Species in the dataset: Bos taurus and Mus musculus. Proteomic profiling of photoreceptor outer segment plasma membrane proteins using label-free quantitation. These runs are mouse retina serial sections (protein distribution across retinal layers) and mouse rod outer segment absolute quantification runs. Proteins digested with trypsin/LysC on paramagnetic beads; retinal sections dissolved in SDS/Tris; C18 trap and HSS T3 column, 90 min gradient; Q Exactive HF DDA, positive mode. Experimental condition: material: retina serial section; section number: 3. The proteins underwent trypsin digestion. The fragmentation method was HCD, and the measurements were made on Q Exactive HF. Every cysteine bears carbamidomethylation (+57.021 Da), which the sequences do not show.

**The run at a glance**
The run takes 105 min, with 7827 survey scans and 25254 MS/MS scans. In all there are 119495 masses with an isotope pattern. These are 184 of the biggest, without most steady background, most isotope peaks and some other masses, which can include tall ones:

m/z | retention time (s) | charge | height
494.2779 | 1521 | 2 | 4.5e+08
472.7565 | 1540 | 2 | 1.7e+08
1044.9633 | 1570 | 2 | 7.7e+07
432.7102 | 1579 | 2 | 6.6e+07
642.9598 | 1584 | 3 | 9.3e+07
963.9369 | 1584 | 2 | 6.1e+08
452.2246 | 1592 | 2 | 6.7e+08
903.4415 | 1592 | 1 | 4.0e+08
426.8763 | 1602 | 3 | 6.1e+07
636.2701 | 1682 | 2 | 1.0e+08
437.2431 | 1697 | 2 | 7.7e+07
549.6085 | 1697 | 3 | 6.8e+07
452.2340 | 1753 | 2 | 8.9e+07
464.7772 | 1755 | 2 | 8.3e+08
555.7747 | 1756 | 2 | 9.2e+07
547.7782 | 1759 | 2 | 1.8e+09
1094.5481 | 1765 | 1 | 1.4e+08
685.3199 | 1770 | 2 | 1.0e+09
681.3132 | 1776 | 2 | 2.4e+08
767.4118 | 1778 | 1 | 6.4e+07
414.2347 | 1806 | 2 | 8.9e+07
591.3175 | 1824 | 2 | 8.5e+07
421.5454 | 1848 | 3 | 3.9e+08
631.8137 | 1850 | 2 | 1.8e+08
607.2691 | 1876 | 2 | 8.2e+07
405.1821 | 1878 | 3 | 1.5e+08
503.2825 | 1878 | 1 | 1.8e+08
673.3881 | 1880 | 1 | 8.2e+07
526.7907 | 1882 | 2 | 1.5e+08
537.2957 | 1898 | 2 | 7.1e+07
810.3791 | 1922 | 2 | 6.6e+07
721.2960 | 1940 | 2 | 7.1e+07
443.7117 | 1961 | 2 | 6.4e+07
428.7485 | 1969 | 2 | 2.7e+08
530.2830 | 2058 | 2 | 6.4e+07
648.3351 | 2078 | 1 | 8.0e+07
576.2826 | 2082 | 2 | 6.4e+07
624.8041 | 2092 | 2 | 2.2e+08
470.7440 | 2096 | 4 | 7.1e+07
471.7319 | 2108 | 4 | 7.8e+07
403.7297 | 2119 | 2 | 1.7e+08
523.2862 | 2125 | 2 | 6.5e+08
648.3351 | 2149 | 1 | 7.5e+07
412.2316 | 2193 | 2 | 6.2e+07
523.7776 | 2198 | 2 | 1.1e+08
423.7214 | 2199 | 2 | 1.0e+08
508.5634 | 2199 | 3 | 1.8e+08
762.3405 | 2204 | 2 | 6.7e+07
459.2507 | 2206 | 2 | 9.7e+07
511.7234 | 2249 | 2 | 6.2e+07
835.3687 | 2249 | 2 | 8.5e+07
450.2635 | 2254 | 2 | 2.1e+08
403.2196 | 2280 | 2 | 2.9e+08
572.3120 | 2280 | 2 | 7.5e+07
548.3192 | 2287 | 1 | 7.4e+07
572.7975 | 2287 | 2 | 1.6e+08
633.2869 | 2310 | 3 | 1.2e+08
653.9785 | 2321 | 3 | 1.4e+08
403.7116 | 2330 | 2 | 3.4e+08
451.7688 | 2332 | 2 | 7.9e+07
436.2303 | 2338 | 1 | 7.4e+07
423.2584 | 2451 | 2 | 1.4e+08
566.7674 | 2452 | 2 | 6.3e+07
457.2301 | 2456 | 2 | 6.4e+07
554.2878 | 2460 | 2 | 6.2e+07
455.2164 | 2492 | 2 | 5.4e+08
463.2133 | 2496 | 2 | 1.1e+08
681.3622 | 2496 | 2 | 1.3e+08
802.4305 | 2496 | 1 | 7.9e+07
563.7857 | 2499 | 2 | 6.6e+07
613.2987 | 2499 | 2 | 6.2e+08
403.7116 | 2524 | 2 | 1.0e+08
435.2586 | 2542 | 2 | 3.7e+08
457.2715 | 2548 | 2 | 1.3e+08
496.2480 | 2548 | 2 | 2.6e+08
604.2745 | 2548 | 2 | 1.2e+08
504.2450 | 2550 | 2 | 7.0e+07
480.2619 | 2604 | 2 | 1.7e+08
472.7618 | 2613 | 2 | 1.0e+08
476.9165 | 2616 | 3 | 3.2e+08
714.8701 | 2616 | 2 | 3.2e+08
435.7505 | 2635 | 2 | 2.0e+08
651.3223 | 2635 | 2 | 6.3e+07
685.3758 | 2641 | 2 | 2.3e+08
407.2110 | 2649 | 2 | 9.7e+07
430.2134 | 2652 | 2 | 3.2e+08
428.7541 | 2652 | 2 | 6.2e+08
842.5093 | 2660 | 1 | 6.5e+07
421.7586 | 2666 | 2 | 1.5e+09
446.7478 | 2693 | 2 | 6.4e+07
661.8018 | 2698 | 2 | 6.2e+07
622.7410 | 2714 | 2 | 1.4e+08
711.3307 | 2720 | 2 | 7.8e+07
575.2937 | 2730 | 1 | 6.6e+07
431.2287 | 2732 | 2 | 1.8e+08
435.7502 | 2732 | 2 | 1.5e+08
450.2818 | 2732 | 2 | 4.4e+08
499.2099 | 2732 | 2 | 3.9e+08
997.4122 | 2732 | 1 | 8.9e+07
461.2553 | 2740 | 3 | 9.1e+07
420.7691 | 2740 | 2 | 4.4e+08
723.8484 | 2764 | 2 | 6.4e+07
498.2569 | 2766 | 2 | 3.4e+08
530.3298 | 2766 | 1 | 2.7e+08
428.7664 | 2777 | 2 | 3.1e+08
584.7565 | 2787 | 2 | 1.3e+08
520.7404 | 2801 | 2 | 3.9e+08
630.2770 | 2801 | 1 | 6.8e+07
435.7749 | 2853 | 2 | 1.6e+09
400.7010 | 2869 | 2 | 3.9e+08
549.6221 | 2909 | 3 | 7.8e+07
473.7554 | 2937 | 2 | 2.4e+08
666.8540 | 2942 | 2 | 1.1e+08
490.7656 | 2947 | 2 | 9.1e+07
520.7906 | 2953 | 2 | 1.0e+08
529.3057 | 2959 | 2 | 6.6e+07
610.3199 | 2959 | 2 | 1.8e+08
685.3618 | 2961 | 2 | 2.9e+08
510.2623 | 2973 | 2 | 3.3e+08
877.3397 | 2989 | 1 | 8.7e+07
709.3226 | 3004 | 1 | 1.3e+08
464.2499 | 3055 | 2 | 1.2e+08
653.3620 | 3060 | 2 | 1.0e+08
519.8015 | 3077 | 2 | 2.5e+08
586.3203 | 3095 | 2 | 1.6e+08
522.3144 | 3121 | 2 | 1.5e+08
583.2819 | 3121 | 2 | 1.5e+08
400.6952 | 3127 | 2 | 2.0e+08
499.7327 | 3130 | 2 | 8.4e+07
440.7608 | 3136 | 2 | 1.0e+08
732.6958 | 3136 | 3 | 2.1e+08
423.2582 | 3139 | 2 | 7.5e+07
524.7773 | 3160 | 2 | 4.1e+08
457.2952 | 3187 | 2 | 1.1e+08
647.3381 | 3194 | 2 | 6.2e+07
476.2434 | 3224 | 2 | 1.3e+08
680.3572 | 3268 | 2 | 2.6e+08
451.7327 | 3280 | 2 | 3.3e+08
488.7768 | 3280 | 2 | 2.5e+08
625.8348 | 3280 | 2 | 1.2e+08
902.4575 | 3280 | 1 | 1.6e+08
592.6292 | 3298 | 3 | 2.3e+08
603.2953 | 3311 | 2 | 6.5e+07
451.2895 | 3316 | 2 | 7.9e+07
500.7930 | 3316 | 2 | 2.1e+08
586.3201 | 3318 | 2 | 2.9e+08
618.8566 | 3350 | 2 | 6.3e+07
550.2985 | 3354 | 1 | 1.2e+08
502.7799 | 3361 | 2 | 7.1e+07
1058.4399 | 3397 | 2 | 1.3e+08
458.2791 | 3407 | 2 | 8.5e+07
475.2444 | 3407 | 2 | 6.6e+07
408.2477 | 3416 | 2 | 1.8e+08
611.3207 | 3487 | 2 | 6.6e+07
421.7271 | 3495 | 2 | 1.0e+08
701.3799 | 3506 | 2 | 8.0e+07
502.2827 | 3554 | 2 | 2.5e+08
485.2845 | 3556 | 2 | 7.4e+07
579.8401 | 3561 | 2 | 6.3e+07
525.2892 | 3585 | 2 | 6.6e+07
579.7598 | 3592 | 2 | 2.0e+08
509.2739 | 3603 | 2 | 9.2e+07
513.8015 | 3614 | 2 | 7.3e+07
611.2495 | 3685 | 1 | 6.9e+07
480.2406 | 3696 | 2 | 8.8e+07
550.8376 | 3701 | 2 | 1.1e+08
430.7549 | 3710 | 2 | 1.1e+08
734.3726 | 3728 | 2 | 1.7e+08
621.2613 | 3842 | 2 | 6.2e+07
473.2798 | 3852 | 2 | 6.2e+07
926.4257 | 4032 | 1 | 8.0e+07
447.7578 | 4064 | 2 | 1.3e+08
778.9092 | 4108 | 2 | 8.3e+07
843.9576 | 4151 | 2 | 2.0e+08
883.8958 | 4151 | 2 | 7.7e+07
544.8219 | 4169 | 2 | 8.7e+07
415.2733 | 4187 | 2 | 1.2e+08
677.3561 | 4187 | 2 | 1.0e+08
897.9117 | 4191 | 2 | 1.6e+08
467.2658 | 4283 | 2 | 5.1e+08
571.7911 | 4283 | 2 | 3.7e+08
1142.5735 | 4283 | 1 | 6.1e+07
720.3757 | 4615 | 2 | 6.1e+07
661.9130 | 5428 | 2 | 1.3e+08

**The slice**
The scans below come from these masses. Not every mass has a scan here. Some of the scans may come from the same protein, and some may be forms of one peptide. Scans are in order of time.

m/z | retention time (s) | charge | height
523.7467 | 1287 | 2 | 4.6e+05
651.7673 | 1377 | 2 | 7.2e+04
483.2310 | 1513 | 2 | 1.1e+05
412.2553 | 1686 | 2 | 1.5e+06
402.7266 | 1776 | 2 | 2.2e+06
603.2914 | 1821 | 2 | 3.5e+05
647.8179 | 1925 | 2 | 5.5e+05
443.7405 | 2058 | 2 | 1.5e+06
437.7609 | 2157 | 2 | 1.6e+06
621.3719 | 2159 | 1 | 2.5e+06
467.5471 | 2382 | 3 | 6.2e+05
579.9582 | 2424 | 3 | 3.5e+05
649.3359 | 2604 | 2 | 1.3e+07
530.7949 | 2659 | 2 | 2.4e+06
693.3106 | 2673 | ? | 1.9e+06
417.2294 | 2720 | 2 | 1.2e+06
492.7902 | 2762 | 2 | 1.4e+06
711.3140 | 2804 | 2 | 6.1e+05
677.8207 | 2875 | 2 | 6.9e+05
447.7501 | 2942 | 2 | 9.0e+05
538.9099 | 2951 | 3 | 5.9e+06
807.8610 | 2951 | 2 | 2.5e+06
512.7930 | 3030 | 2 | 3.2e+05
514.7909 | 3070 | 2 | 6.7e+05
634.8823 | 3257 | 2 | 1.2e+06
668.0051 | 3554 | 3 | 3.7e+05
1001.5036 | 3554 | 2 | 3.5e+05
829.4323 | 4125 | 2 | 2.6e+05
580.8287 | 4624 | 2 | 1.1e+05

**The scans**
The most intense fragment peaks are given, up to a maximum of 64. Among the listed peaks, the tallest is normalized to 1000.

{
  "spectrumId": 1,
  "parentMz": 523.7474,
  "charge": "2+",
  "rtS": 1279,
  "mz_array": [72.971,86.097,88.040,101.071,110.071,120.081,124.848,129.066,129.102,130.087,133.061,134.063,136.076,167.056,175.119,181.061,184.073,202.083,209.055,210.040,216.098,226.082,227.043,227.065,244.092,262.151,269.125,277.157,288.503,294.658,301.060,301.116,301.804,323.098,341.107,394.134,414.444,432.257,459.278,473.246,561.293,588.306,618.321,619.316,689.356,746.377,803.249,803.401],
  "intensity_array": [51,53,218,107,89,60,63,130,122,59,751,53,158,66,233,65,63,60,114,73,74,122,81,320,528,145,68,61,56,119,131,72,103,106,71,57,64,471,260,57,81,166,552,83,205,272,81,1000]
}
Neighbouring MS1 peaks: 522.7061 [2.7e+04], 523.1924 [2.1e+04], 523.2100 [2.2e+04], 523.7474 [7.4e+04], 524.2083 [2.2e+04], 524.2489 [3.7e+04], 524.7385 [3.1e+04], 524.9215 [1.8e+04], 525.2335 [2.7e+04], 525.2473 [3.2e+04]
Annotation:
175.119  y1 +R
262.151  y2 +S
432.257  y4 +GL
561.293  y5 +E
618.321  y6 +G
689.356  y7 +A
746.377  y8 +G
803.401  y9 +G
244.092  b2 +DQ
301.116  b3 +G
226.082  b2-H2O
227.065  b2-NH3
341.107  b4-NH3
88.040  a1
216.098  a2
129.066  internal GA
86.097  immonium L/I
101.071  immonium Q
Sequence: DQGGAGEGLSR
Conf.: firm

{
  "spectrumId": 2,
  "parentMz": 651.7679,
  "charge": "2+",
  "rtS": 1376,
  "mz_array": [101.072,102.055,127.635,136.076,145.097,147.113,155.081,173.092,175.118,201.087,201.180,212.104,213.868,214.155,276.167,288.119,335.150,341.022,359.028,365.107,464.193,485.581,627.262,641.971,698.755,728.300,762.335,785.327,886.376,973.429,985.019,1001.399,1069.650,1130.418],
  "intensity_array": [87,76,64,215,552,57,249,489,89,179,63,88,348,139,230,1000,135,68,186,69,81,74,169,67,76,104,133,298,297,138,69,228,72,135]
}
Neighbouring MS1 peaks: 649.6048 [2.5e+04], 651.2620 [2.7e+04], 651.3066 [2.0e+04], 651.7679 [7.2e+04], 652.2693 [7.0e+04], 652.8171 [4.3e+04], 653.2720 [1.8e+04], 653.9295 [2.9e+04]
Annotation:
175.118  y1 +R
335.150  y2 +C
464.193  y3 +E
627.262  y4 +Y
728.300  y5 +T
785.327  y6 +G
886.376  y7 +T
1001.399  y8 +D
173.092  b2 +TA
155.081  b2-H2O
145.097  a2
201.087  internal AE
102.055  immonium E
136.076  immonium Y
Sequence: TAEDTGTYECR
Conf.: firm

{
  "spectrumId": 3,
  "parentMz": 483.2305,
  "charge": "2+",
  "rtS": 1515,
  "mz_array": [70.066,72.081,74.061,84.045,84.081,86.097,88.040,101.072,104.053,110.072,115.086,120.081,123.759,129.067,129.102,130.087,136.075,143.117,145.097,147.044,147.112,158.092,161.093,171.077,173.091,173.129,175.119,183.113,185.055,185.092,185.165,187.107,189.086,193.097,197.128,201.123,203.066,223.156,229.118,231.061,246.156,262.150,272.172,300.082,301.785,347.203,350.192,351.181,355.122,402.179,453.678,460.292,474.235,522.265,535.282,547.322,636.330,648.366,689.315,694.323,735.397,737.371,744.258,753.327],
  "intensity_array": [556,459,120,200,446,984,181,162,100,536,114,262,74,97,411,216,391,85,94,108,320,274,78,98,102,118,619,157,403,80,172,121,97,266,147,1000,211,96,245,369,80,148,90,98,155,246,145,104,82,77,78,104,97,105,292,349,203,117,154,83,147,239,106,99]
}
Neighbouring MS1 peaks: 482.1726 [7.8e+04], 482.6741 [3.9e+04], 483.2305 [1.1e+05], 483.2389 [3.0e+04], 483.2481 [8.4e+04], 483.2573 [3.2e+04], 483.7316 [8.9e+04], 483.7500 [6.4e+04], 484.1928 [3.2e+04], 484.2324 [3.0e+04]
Annotation:
175.119  y1 +R
246.156  y2 +A
347.203  y3 +T
460.292  y4 +L
547.322  y5 +S
648.366  y6 +T
735.397  y7 +S
231.061  b2 +DD
158.092  y1-NH3
300.082  b3-H2O
88.040  a1
203.066  a2
74.061  immonium T
86.097  immonium L/I
Sequence: DDSTSLTAR
Conf.: firm

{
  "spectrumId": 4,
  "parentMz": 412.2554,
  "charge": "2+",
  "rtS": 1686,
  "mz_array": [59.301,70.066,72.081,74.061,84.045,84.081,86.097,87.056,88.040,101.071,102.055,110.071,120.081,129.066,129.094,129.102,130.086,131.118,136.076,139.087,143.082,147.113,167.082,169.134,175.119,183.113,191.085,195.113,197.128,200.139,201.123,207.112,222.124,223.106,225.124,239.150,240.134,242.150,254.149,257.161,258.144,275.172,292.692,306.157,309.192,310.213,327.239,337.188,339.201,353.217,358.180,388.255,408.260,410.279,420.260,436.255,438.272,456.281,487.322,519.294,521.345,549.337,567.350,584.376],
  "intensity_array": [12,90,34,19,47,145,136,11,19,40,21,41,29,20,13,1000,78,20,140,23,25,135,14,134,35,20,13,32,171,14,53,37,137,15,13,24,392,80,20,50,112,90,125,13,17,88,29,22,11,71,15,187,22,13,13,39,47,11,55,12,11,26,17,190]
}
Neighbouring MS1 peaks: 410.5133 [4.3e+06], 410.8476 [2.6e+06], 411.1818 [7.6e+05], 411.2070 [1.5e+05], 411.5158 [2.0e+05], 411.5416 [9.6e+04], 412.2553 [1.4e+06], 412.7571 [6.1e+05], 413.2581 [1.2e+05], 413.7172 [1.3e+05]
Annotation:
147.113  y1 +K
275.172  y2 +Q
388.255  y3 +L
487.322  y4 +V
584.376  y5 +P
292.692  y5++
240.134  b2 +[Gln->pyro-Glu]-QK
337.188  b3 +P
436.255  b4 +V
549.337  b5 +L
339.201  b6++ +Q
129.102  y1-H2O
130.086  y1-NH3
257.161  y2-H2O
258.144  y2-NH3
567.350  y5-NH3
222.124  b2-H2O
223.106  b2-NH3
84.045  a1
309.192  a3
408.260  a4
521.345  a5
169.134  internal PV-CO
197.128  internal PV
242.150  internal LQ
310.213  internal PVL
438.272  internal PVLQ
70.066  immonium P
72.081  immonium V
84.081  immonium K-NH3
86.097  immonium L/I
101.071  immonium Q
Sequence: [Gln->pyro-Glu]-QKPVLQK
Conf.: firm

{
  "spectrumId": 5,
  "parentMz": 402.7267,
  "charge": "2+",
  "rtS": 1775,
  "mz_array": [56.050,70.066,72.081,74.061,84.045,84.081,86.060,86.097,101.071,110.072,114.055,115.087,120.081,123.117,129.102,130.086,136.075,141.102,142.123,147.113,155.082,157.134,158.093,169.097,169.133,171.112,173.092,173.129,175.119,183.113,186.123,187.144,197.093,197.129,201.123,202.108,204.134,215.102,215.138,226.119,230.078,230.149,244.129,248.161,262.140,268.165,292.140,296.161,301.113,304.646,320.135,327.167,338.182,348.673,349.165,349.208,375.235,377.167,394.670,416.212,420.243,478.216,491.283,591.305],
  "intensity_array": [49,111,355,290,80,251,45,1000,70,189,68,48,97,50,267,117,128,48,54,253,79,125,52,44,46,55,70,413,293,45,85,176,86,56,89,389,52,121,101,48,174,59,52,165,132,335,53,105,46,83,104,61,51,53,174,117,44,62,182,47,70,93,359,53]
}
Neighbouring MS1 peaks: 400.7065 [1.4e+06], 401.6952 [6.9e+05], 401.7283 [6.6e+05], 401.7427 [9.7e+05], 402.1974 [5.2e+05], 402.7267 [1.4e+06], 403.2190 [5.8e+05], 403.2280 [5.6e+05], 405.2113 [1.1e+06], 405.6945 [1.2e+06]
Annotation:
147.113  y1 +K
248.161  y2 +T
349.208  y3 +T
420.243  y4 +A
491.283  y5 +A
114.055  b1 +[Acetyl]-A
215.102  b2 +T
129.102  y1-H2O
130.086  y1-NH3
230.149  y2-H2O
197.093  b2-H2O
296.161  b3-H2O
86.060  a1
226.119  internal AAT-H2O
244.129  internal AAT
72.081  immonium V
74.061  immonium T
84.081  immonium K-NH3
Sequence: [Acetyl]-ATVAATTK
Conf.: firm

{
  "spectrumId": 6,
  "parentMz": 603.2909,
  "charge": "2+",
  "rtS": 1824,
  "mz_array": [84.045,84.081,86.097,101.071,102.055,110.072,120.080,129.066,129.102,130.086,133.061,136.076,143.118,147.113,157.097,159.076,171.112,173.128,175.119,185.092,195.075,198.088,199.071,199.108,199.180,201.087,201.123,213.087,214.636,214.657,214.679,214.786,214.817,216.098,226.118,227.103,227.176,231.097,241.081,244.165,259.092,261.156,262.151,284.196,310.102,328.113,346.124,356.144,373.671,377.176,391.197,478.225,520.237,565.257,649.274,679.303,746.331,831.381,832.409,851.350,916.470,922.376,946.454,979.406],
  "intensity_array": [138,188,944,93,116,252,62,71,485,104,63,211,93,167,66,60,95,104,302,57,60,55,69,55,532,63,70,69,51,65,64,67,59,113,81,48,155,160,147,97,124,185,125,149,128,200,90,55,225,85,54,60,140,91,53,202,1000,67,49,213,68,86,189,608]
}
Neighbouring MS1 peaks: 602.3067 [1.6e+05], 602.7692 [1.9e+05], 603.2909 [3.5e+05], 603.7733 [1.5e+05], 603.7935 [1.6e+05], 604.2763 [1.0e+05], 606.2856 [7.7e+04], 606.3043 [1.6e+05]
Annotation:
175.119  y1 +R
377.176  y3 +SD
478.225  y4 +T
565.257  y5 +S
679.303  y6 +N
851.350  y8 +GD
922.376  y9 +A
979.406  y10 +G
227.176  b2 +LL
284.196  b3 +G
199.180  a2
86.097  immonium L/I
Sequence: LLGAGDNSTSDR
Conf.: firm

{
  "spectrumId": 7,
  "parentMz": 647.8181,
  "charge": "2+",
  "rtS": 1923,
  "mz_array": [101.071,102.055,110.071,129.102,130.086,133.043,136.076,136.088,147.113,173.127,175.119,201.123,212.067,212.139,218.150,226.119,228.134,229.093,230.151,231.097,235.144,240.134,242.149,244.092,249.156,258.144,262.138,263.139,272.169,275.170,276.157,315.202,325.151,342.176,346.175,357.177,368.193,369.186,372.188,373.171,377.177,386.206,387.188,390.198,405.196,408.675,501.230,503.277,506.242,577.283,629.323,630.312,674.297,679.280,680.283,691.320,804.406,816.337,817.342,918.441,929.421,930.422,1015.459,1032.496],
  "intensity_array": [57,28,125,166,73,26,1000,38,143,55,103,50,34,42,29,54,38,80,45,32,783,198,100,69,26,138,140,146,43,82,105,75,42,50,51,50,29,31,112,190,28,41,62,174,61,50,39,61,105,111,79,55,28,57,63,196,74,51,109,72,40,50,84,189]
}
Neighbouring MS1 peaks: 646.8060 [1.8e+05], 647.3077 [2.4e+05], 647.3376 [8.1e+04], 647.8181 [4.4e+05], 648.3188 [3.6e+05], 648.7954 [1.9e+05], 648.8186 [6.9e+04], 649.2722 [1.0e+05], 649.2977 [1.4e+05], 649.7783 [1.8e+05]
Annotation:
147.113  y1 +K
276.157  y2 +E
405.196  y3 +E
506.242  y4 +T
577.283  y5 +A
691.320  y6 +N
804.406  y7 +L
918.441  y8 +N
1032.496  y9 +N
263.139  b2 +YV
377.177  b3 +N
129.102  y1-H2O
130.086  y1-NH3
258.144  y2-H2O
387.188  y3-H2O
674.297  y6-NH3
1015.459  y9-NH3
235.144  a2
228.134  internal NL
229.093  internal NN
231.097  internal TE
342.176  internal NNL
102.055  immonium E
136.076  immonium Y
Sequence: YVNNLNATEEK
Conf.: firm

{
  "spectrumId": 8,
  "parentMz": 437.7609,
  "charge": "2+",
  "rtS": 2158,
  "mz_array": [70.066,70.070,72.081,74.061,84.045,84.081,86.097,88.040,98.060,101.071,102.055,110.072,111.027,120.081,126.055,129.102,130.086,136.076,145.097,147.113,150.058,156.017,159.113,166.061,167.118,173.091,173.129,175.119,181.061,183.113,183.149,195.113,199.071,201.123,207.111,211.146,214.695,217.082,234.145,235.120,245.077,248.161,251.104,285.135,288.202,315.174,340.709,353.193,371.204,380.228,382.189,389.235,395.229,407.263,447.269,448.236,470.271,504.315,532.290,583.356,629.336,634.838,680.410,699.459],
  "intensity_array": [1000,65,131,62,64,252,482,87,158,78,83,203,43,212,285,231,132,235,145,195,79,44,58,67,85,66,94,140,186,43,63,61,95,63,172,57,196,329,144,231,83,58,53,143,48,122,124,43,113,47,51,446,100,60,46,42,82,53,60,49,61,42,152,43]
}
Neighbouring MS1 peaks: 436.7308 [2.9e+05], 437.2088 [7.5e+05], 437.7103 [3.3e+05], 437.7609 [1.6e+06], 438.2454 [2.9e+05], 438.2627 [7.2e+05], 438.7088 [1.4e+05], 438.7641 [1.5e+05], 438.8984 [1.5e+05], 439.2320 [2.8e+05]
Annotation:
147.113  y1 +K
234.145  y2 +S
371.204  y3 +H
470.271  y4 +V
583.356  y5 +L
680.410  y6 +P
340.709  y6++
389.235  y7++ +P
195.113  b2 +PP
504.315  b5 +PLV
129.102  y1-H2O
130.086  y1-NH3
353.193  y3-H2O
380.228  y7-H2O++
167.118  a2
183.149  internal PL-CO
211.146  internal PL
407.263  internal PPLV
447.269  internal PLVH
70.066  immonium P
72.081  immonium V
84.081  immonium K-NH3
86.097  immonium L/I
110.072  immonium H
Sequence: PPPLVHSK
Conf.: firm

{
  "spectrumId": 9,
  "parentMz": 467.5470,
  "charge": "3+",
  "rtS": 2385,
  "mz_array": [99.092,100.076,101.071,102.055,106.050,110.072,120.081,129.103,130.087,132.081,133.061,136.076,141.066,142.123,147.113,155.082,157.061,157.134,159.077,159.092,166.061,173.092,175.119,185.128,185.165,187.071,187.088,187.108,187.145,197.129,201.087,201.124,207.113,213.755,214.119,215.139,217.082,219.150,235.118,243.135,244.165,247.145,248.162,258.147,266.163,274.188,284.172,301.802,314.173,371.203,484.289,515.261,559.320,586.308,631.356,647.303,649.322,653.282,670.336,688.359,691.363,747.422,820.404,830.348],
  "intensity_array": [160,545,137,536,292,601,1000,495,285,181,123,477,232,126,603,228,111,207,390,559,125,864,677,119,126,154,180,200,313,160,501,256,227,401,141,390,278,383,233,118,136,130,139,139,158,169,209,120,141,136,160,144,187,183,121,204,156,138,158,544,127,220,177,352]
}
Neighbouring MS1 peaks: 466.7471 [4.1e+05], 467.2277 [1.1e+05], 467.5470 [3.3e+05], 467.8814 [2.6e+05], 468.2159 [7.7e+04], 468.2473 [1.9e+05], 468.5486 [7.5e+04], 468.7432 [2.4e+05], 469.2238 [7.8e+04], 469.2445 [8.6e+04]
Annotation:
147.113  y1 +K
284.172  y2 +H
207.113  y3++ +E
830.348  y6 +CQE
201.087  b2 +AE
314.173  b3 +L
129.103  y1-H2O
130.087  y1-NH3
266.163  y2-H2O
653.282  y5-NH3
173.092  a2
101.071  immonium Q
102.055  immonium E
110.072  immonium H
159.092  immonium W
Sequence: AELAWCQEEHK
Conf.: firm

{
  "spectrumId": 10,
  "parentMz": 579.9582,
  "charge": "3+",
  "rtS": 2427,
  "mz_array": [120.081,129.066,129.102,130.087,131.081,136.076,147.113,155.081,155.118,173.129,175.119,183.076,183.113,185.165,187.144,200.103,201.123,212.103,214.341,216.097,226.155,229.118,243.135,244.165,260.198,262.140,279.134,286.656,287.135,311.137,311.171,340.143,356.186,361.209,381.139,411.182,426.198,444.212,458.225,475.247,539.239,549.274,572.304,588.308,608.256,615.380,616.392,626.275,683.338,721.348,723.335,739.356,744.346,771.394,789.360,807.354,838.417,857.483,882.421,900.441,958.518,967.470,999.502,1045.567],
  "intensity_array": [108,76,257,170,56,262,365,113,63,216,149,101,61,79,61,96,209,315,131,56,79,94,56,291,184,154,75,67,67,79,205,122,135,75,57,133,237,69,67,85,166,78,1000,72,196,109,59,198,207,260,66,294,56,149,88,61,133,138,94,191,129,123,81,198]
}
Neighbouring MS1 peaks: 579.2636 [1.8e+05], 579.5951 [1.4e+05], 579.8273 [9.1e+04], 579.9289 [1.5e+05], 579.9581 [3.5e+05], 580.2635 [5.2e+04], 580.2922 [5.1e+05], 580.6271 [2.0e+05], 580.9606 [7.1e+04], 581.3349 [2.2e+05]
Annotation:
147.113  y1 +K
262.140  y2 +D
361.209  y3 +V
475.247  y4 +N
572.304  y5 +P
286.656  y5++
771.394  y7 +AQ
900.441  y8 +E
999.502  y9 +V
340.143  b3 +MAH
411.182  b4 +A
539.239  b5 +Q
626.275  b6 +S
739.356  b7 +L
838.417  b8 +V
967.470  b9 +E
129.102  y1-H2O
130.087  y1-NH3
458.225  y4-NH3
683.338  y6-NH3
882.421  y8-H2O
608.256  b6-H2O
721.348  b7-H2O
173.129  internal SL-CO
183.113  internal SL-H2O
200.103  internal AQ
201.123  internal SL
212.103  internal PN
216.097  internal QS
229.118  internal VE
287.135  internal AQS
311.171  internal PNV
426.198  internal EAQP
Sequence: MAHAQSLVEAQPNVDK
Conf.: firm

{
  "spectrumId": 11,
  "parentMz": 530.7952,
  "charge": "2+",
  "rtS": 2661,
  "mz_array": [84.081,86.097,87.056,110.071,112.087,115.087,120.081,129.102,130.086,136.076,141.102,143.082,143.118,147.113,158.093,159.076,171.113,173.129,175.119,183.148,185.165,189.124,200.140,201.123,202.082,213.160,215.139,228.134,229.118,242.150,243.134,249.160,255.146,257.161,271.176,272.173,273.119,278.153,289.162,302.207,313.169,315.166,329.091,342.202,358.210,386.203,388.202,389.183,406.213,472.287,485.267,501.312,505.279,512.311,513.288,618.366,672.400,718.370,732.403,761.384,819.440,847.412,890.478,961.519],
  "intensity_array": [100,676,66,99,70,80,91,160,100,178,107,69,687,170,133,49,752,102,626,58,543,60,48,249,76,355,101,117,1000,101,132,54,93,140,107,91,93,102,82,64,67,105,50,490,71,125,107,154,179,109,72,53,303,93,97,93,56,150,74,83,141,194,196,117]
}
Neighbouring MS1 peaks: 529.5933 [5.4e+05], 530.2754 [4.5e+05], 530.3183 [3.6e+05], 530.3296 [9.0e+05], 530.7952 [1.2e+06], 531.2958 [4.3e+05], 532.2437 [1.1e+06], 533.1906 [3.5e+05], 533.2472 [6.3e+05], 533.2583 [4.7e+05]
Annotation:
147.113  y1 +K
278.153  y2 +M
406.213  y3 +Q
505.279  y4 +V
618.366  y5 +I
732.403  y6 +N
819.440  y7 +S
890.478  y8 +A
961.519  y9 +A
171.113  b2 +VA
242.150  b3 +A
129.102  y1-H2O
130.086  y1-NH3
388.202  y3-H2O
389.183  y3-NH3
143.118  a2
273.119  internal ASN
315.166  internal SNI
386.203  internal ASNI
84.081  immonium K-NH3
86.097  immonium L/I
87.056  immonium N
Sequence: VAASNIVQMK
Conf.: firm
Probably co-isolated: LVEGCLVGGR (2+), giving y1 175.119, b2 213.160, y3 289.162, b3 342.202, y5 501.312, y7 718.370, y8 847.412

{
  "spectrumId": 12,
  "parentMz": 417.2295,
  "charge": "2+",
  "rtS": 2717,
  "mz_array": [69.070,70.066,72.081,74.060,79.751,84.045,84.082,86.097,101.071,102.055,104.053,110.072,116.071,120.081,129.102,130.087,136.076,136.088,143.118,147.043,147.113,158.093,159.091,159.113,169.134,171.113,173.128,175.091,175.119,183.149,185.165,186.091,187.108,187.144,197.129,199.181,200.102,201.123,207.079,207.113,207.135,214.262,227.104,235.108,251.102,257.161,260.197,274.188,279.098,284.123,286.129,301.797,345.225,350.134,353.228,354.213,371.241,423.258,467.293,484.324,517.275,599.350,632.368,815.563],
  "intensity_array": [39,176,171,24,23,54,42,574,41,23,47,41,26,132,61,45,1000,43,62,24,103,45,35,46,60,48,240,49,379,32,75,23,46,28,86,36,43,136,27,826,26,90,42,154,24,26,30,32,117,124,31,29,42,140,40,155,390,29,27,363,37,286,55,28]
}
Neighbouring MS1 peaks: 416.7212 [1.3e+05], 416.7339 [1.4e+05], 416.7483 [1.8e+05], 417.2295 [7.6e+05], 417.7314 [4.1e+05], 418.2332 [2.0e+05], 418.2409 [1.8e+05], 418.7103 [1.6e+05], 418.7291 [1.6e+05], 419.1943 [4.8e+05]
Annotation:
175.119  y1 +R
274.188  y2 +V
371.241  y3 +P
484.324  y4 +I
599.350  y5 +D
235.108  b2 +AY
350.134  b3 +D
158.093  y1-NH3
257.161  y2-NH3
353.228  y3-H2O
354.213  y3-NH3
467.293  y4-NH3
207.113  a2
169.134  internal PV-CO
197.129  internal PV
251.102  internal YD-CO
279.098  internal YD
70.066  immonium P
72.081  immonium V
86.097  immonium L/I
136.076  immonium Y
Sequence: AYDIPVR
Conf.: firm

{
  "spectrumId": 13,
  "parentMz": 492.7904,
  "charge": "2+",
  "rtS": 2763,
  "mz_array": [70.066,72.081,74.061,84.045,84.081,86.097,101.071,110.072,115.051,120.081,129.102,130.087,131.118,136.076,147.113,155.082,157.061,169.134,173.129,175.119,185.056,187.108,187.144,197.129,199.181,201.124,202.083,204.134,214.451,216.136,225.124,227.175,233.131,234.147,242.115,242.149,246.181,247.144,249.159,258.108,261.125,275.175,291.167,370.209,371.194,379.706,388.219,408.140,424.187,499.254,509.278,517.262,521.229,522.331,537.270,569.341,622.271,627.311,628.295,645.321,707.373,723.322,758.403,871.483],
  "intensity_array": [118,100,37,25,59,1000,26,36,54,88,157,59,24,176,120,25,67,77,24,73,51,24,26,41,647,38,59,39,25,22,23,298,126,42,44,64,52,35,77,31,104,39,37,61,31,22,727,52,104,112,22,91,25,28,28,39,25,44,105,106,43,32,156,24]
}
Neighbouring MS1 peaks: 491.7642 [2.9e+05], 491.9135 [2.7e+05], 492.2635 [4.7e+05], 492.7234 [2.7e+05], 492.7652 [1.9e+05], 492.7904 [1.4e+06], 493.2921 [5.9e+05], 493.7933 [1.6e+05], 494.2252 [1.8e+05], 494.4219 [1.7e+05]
Annotation:
147.113  y1 +K
234.147  y2 +S
291.167  y3 +G
388.219  y4 +P
517.262  y5 +E
645.321  y6 +Q
758.403  y7 +I
379.706  y7++
871.483  y8 +L
227.175  b2 +LL
129.102  y1-H2O
130.087  y1-NH3
216.136  y2-H2O
370.209  y4-H2O
371.194  y4-NH3
499.254  y5-H2O
627.311  y6-H2O
628.295  y6-NH3
199.181  a2
155.082  internal PG
242.115  internal PGS
242.149  internal IQ
258.108  internal QE
70.066  immonium P
84.045  immonium E-H2O
84.081  immonium K-NH3
86.097  immonium L/I
101.071  immonium Q
Sequence: LLIQEPGSK
Conf.: firm

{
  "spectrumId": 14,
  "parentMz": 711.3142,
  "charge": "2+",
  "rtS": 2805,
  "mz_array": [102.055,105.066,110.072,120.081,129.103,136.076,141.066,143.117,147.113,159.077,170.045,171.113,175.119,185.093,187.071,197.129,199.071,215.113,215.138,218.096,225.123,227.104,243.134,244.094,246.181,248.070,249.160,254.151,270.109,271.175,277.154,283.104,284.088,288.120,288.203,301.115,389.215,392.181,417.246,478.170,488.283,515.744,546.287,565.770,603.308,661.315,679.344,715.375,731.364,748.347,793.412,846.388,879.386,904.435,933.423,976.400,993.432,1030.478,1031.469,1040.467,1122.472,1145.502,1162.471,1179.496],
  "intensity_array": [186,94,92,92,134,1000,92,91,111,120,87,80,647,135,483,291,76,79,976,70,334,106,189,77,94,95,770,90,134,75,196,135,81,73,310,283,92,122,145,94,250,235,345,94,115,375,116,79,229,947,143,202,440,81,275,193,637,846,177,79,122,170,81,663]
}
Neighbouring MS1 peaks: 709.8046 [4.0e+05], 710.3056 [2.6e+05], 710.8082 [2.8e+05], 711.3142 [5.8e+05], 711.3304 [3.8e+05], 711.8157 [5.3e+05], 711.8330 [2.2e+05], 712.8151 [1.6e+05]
Annotation:
175.119  y1 +R
288.203  y2 +L
417.246  y3 +E
546.287  y4 +E
661.315  y5 +D
748.347  y6 +S
879.386  y7 +M
993.432  y8 +N
1122.472  y9 +E
1179.496  y10 +G
243.134  b2 +EL
271.175  y2-NH3
976.400  y8-NH3
1162.471  y10-NH3
225.123  b2-H2O
102.055  a1
215.138  a2
143.117  internal LG-CO
159.077  internal GE-CO
171.113  internal LG
187.071  internal GE
244.094  internal EN
283.104  internal GEN-H2O
301.115  internal GEN
Sequence: ELGENMSDEELR
Conf.: firm
Probably co-isolated: YLDPSDQDVVDR (2+), giving b2 277.154, y3 389.215, b3 392.181, y4 488.283, y5 603.308, y6 731.364, y8 933.423, y9 1030.478, y10 1145.502

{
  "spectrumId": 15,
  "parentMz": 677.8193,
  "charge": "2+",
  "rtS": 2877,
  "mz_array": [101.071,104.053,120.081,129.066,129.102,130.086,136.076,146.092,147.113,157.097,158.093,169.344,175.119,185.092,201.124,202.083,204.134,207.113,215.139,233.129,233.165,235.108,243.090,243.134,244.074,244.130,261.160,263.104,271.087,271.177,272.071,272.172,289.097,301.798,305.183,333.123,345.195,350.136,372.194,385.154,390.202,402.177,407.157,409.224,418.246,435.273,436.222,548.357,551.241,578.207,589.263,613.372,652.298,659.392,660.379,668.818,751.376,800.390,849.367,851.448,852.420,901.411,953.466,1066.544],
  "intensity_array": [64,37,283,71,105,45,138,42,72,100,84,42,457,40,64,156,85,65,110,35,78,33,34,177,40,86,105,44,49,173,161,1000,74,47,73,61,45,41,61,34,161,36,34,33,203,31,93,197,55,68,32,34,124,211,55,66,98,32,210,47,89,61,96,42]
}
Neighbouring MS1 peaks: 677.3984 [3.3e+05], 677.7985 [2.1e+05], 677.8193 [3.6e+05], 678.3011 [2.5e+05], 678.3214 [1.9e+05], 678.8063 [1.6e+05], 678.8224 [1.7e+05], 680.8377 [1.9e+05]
Annotation:
147.113  y1 +K
204.134  y2 +G
305.183  y3 +T
436.222  y4 +M
652.298  y6 +TD
852.420  y8 +TV
953.466  y9 +T
1066.544  y10 +L
289.097  b2 +QC
402.177  b3 +L
129.102  y1-H2O
130.086  y1-NH3
271.087  b2-H2O
272.071  b2-NH3
385.154  b3-NH3
901.411  b8-H2O
101.071  a1
668.818  precursor-H2O++
104.053  immonium M
Sequence: QCLTTVTDMTGK
Conf.: firm

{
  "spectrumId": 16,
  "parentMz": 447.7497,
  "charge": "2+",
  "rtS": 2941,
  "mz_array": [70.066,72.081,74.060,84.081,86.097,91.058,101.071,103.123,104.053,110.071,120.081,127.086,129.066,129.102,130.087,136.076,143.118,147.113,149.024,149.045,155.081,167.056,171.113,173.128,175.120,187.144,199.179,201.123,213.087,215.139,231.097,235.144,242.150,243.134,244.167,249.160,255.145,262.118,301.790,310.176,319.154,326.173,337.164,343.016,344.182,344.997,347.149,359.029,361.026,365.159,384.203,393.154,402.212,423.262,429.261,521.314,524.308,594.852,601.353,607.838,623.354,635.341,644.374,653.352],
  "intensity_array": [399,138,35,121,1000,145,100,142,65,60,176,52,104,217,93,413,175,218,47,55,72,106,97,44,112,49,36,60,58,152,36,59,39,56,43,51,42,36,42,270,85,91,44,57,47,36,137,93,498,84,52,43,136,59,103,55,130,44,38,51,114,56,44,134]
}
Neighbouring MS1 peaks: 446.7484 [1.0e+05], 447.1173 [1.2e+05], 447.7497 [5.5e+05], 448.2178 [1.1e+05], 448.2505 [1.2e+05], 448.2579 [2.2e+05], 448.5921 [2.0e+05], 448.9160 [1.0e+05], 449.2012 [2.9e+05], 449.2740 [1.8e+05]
Annotation:
147.113  y1 +K
310.176  y2 +Y
423.262  y3 +L
524.308  y4 +T
653.352  y5 +E
129.066  b2 +AG
242.150  b3 +L
129.102  y1-H2O
130.087  y1-NH3
635.341  y5-H2O
101.071  a2
326.173  internal LET-H2O
344.182  internal LET
74.060  immonium T
84.081  immonium K-NH3
86.097  immonium L/I
136.076  immonium Y
Sequence: AGLETLYK
Conf.: firm

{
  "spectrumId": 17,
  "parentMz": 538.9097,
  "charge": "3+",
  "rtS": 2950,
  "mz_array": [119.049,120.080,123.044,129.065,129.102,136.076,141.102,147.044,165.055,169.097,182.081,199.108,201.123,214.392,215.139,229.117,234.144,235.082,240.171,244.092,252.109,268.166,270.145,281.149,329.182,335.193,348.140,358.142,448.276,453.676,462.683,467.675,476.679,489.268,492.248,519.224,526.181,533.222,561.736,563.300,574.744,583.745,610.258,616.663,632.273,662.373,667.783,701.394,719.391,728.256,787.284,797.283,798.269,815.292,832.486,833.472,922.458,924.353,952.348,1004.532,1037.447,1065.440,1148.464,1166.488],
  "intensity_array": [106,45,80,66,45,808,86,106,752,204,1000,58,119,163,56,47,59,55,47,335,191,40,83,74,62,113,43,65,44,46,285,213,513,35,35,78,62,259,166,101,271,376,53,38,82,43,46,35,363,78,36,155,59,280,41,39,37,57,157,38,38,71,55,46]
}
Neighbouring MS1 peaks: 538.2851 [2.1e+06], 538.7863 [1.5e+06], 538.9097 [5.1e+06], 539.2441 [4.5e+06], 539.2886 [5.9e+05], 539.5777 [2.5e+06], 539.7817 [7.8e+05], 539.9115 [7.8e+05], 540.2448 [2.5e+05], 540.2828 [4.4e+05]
Annotation:
182.081  y1 +Y
281.149  y2 +V
252.109  b2 +HN
526.181  b4 +NC
728.256  b6 +MA
815.292  b7 +S
952.348  b8 +H
476.679  b8++
1065.440  b9 +L
533.222  b9++
1166.488  b10 +T
583.745  b10++
632.273  b11++ +P
667.783  b12++ +A
235.082  b2-NH3
348.140  b3-H2O
797.283  b7-H2O
798.269  b7-NH3
467.675  b8-H2O++
1148.464  b10-H2O
574.744  b10-H2O++
924.353  a8
141.102  internal PA-CO
169.097  internal PA
199.108  internal TP
215.139  internal LT
268.166  internal PAV
270.145  internal TPA
136.076  immonium Y
Sequence: HNNCMASHLTPAVY
Conf.: firm

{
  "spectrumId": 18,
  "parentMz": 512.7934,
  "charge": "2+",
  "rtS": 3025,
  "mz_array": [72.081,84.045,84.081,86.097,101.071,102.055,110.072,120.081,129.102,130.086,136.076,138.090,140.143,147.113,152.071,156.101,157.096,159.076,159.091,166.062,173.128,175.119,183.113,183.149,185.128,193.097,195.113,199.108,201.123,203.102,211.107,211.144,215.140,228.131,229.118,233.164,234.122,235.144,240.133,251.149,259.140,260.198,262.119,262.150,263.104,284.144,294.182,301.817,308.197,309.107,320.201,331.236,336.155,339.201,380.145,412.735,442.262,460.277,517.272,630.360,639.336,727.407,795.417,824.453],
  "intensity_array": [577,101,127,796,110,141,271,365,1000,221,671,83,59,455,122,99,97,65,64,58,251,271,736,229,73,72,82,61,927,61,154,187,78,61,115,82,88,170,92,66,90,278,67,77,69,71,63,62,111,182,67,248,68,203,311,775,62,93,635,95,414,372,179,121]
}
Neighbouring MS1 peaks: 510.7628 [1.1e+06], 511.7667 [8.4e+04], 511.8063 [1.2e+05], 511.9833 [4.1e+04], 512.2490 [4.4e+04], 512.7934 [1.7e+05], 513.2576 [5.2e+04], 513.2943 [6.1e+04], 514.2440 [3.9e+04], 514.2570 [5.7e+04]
Annotation:
175.119  y1 +R
262.150  y2 +S
517.272  y5 +PSA
259.140  y5++
630.360  y6 +I
727.407  y7 +P
412.735  y8++ +P
201.123  b2 +SL
183.113  b2-H2O
173.128  a2
308.197  internal LPP
86.097  immonium L/I
Sequence: SLPPIPSASR
Conf.: firm

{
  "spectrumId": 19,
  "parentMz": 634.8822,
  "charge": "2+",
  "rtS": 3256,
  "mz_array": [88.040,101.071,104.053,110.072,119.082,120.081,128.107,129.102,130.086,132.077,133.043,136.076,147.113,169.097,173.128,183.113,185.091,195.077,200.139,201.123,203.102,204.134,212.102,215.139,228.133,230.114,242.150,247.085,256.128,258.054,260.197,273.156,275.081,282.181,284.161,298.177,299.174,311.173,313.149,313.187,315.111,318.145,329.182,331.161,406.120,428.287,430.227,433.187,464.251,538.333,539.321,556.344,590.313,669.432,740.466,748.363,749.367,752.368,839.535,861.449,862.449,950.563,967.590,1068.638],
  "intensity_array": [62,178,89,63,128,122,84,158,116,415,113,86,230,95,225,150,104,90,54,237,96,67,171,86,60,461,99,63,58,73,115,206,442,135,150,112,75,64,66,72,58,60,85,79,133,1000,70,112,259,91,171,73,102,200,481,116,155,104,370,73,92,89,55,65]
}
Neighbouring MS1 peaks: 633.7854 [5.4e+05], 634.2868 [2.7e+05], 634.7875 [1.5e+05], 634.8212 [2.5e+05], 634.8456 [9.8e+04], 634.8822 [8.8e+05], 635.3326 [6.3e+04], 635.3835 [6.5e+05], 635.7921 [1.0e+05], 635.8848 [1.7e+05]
Annotation:
147.113  y1 +K
260.197  y2 +L
428.287  y4 +PA
556.344  y5 +Q
669.432  y6 +L
740.466  y7 +A
839.535  y8 +V
967.590  y9 +Q
1068.638  y10 +T
201.123  b2 +VT
430.227  b4 +TQ
129.102  y1-H2O
130.086  y1-NH3
539.321  y5-NH3
950.563  y9-NH3
183.113  b2-H2O
284.161  b3-H2O
173.128  a2
282.181  internal PAL
311.173  internal TQV-H2O
313.149  internal TTQ-H2O
313.187  internal ALQ
329.182  internal TQV
331.161  internal TTQ
101.071  immonium Q
Sequence: VTTQVALQPALK
Conf.: firm

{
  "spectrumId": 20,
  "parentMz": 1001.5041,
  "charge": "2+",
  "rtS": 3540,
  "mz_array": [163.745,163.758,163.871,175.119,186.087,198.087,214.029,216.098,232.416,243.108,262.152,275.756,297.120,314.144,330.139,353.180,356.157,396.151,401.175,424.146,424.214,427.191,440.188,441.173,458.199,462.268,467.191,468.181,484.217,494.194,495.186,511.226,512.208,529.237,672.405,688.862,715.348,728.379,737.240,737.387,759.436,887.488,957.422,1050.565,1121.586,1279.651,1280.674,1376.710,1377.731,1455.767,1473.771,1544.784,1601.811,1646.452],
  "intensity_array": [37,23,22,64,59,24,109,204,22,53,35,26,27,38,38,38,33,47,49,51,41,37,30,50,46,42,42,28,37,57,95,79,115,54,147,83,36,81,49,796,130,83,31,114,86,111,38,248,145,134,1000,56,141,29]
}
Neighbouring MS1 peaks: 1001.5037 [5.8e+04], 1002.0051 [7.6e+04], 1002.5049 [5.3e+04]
Annotation:
175.119  y1 +R
262.152  y2 +S
462.268  y4 +SL
672.405  y6 +PL
759.436  y7 +S
887.488  y8 +Q
1050.565  y9 +Y
1121.586  y10 +A
1279.651  y12 +GT
1376.710  y13 +P
688.862  y13++
1473.771  y14 +P
737.387  y14++
1544.784  y15 +A
1601.811  y16 +G
216.098  b2 +NT
330.139  b3 +N
401.175  b4 +A
458.199  b5 +G
529.237  b6 +A
1455.767  y14-H2O
728.379  y14-H2O++
198.087  b2-H2O
440.188  b5-H2O
441.173  b5-NH3
511.226  b6-H2O
512.208  b6-NH3
186.087  internal NA
243.108  internal NAG
314.144  internal NAGA
353.180  internal PPGT
Sequence: NTNAGAPPGTAYQSPLSLSR
Conf.: firm

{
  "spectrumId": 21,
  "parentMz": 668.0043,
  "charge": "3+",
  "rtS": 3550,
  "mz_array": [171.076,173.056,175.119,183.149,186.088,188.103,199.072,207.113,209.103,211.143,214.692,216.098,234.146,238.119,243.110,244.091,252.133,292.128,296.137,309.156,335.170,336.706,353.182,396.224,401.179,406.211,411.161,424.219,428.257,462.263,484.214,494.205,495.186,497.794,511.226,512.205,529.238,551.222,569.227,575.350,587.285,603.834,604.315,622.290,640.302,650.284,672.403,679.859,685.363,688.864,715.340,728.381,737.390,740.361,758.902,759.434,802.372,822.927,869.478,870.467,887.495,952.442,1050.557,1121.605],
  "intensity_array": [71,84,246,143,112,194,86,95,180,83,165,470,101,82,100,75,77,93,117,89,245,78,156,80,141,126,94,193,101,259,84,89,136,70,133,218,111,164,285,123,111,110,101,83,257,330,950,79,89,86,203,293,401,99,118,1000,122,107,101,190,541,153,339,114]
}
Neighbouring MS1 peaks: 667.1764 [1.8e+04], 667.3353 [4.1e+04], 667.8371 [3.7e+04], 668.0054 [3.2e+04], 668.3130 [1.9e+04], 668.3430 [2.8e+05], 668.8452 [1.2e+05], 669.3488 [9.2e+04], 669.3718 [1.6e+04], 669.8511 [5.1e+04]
Same neutral mass as scan 20, at another charge and at about the same time. Recurring here: that scan's y4, y6, y7, y8, y9, y10, y13++ and y14++.
Annotation:
175.119  y1 +R
462.263  y4 +SLS
575.350  y5 +L
672.403  y6 +P
336.706  y6++
759.434  y7 +S
887.495  y8 +Q
1050.557  y9 +Y
1121.605  y10 +A
688.864  y13++ +PGT
737.390  y14++ +P
216.098  b2 +NT
401.179  b4 +NA
529.238  b6 +GA
952.442  b11
869.478  y8-H2O
870.467  y8-NH3
679.859  y13-H2O++
728.381  y14-H2O++
199.072  b2-NH3
511.226  b6-H2O
512.205  b6-NH3
188.103  a2
183.149  internal PL-CO
186.088  internal NA
211.143  internal PL
243.110  internal NAG
252.133  internal PPG
292.128  internal YQ
353.182  internal PPGT
424.219  internal PPGTA
587.285  internal PPGTAY
Sequence: NTNAGAPPGTAYQSPLSLSR
Conf.: firm

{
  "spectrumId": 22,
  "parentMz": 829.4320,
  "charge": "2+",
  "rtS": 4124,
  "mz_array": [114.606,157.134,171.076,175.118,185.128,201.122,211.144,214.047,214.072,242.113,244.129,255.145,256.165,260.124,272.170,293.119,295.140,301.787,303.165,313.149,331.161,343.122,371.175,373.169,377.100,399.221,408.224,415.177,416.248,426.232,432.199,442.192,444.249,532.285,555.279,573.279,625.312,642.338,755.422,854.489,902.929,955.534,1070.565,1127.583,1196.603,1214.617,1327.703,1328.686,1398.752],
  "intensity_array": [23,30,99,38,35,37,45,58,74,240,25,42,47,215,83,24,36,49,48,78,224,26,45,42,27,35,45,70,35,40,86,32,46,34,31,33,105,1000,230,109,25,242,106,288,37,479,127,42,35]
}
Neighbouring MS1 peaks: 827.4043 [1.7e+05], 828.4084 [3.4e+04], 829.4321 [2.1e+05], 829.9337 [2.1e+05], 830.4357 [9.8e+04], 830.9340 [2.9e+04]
Annotation:
175.118  y1 +R
272.170  y2 +P
432.199  y3 +C
642.338  y5 +PI
755.422  y6 +I
854.489  y7 +V
955.534  y8 +T
1070.565  y9 +D
1127.583  y10 +G
1214.617  y11 +S
1327.703  y12 +L
260.124  b3 +STA
331.161  b4 +A
444.249  b5 +L
255.145  y2-NH3
415.177  y3-NH3
625.312  y5-NH3
1196.603  y11-H2O
171.076  b2-H2O
242.113  b3-H2O
313.149  b4-H2O
426.232  b5-H2O
303.165  a4
416.248  a5
157.134  internal AL-CO
185.128  internal AL
201.122  internal LS
211.144  internal IP
244.129  internal TAA
256.165  internal AAL
371.175  internal PIC
373.169  internal LSGD
Sequence: STAALSGDTVIPICPR
Conf.: firm

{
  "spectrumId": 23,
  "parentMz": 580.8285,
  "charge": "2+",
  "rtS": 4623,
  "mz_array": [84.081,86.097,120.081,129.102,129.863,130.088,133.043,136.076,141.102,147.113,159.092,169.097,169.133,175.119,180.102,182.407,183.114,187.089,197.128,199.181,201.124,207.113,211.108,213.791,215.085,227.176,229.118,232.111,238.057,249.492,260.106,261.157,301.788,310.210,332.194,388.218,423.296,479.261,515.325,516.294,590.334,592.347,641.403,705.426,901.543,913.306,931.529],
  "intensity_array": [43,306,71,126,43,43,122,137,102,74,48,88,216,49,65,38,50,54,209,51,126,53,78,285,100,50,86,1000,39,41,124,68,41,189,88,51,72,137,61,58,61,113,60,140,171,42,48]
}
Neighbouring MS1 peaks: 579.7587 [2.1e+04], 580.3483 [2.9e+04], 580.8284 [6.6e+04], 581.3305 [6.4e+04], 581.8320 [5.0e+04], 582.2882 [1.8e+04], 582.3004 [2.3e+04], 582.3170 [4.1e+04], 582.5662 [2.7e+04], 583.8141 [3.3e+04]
Annotation:
147.113  y1 +K
261.157  y2 +N
332.194  y3 +A
479.261  y4 +F
592.347  y5 +I
705.426  y6 +L
901.543  y8 +PV
260.106  b2 +CV
129.102  y1-H2O
130.088  y1-NH3
133.043  a1
232.111  a2
169.133  internal VP-CO
197.128  internal VP
199.181  internal LI-CO
227.176  internal LI
423.296  internal PVLI
641.403  internal PVLIFA
84.081  immonium K-NH3
86.097  immonium L/I
120.081  immonium F
Sequence: CVPVLIFANK
Conf.: firm

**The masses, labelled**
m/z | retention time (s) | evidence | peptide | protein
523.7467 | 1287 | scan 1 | DQGGAGEGLSR | Map2
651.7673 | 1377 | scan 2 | TAEDTGTYECR | Bsg
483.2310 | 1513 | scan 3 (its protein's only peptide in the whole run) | DDSTSLTAR | Pde4dip (rests on one peptide)
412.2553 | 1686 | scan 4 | [Gln->pyro-Glu]-QKPVLQK | Ogdh
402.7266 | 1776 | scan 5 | [Acetyl]-ATVAATTK | Ruvbl2
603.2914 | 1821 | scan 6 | LLGAGDNSTSDR | Ccdc9
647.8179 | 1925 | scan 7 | YVNNLNATEEK | Sod2
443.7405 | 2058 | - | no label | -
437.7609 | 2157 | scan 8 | PPPLVHSK | Ckmt1
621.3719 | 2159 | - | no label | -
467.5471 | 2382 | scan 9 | AELAWCQEEHK | Ogdh
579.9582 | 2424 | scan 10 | MAHAQSLVEAQPNVDK | Ogdh
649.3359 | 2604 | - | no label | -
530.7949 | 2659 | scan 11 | VAASNIVQMK | Psmb2
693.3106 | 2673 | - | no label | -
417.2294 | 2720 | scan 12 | AYDIPVR | Cc2d2a
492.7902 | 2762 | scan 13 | LLIQEPGSK | Cc2d2a
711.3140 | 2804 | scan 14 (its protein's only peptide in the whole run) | ELGENMSDEELR | Cetn3 (rests on one peptide)
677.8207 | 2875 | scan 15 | QCLTTVTDMTGK | Cc2d2a
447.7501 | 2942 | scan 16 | AGLETLYK | Cc2d2a
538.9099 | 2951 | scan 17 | HNNCMASHLTPAVY | Ckmt1
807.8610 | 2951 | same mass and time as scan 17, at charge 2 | HNNCMASHLTPAVY | Ckmt1
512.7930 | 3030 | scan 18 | SLPPIPSASR | Cc2d2a
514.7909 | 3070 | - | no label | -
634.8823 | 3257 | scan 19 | VTTQVALQPALK | Sod2
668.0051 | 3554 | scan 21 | NTNAGAPPGTAYQSPLSLSR | Ogdh
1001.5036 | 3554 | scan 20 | NTNAGAPPGTAYQSPLSLSR | Ogdh
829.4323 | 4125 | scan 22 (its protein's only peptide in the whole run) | STAALSGDTVIPICPR | Map7 (rests on one peptide)
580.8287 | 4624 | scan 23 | CVPVLIFANK | Arl3

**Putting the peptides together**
- Scans 4, 9, 10, 20 and 21: 4 peptides of 2-oxoglutarate dehydrogenase complex component E1 (Ogdh, Q60597). These scans cover residues 82-101, 107-122, 533-539 and 951-961 of its 1023 residues.
- Scans 7 and 19: 2 peptides of Superoxide dismutase [Mn], mitochondrial (Sod2, P09671). These scans cover residues 58-68 and 78-89 of its 222 residues.
- Scans 8 and 17: 2 peptides of Creatine kinase U-type, mitochondrial (Ckmt1, P30275). These scans cover residues 60-73 and 410-417 of its 418 residues.
- Scans 12, 13, 15, 16 and 18: 5 peptides of Coiled-coil and C2 domain-containing protein 2A (Cc2d2a, Q8CFW7). These scans cover residues 83-92, 334-342, 375-382, 1056-1062 and 1298-1309 of its 1633 residues.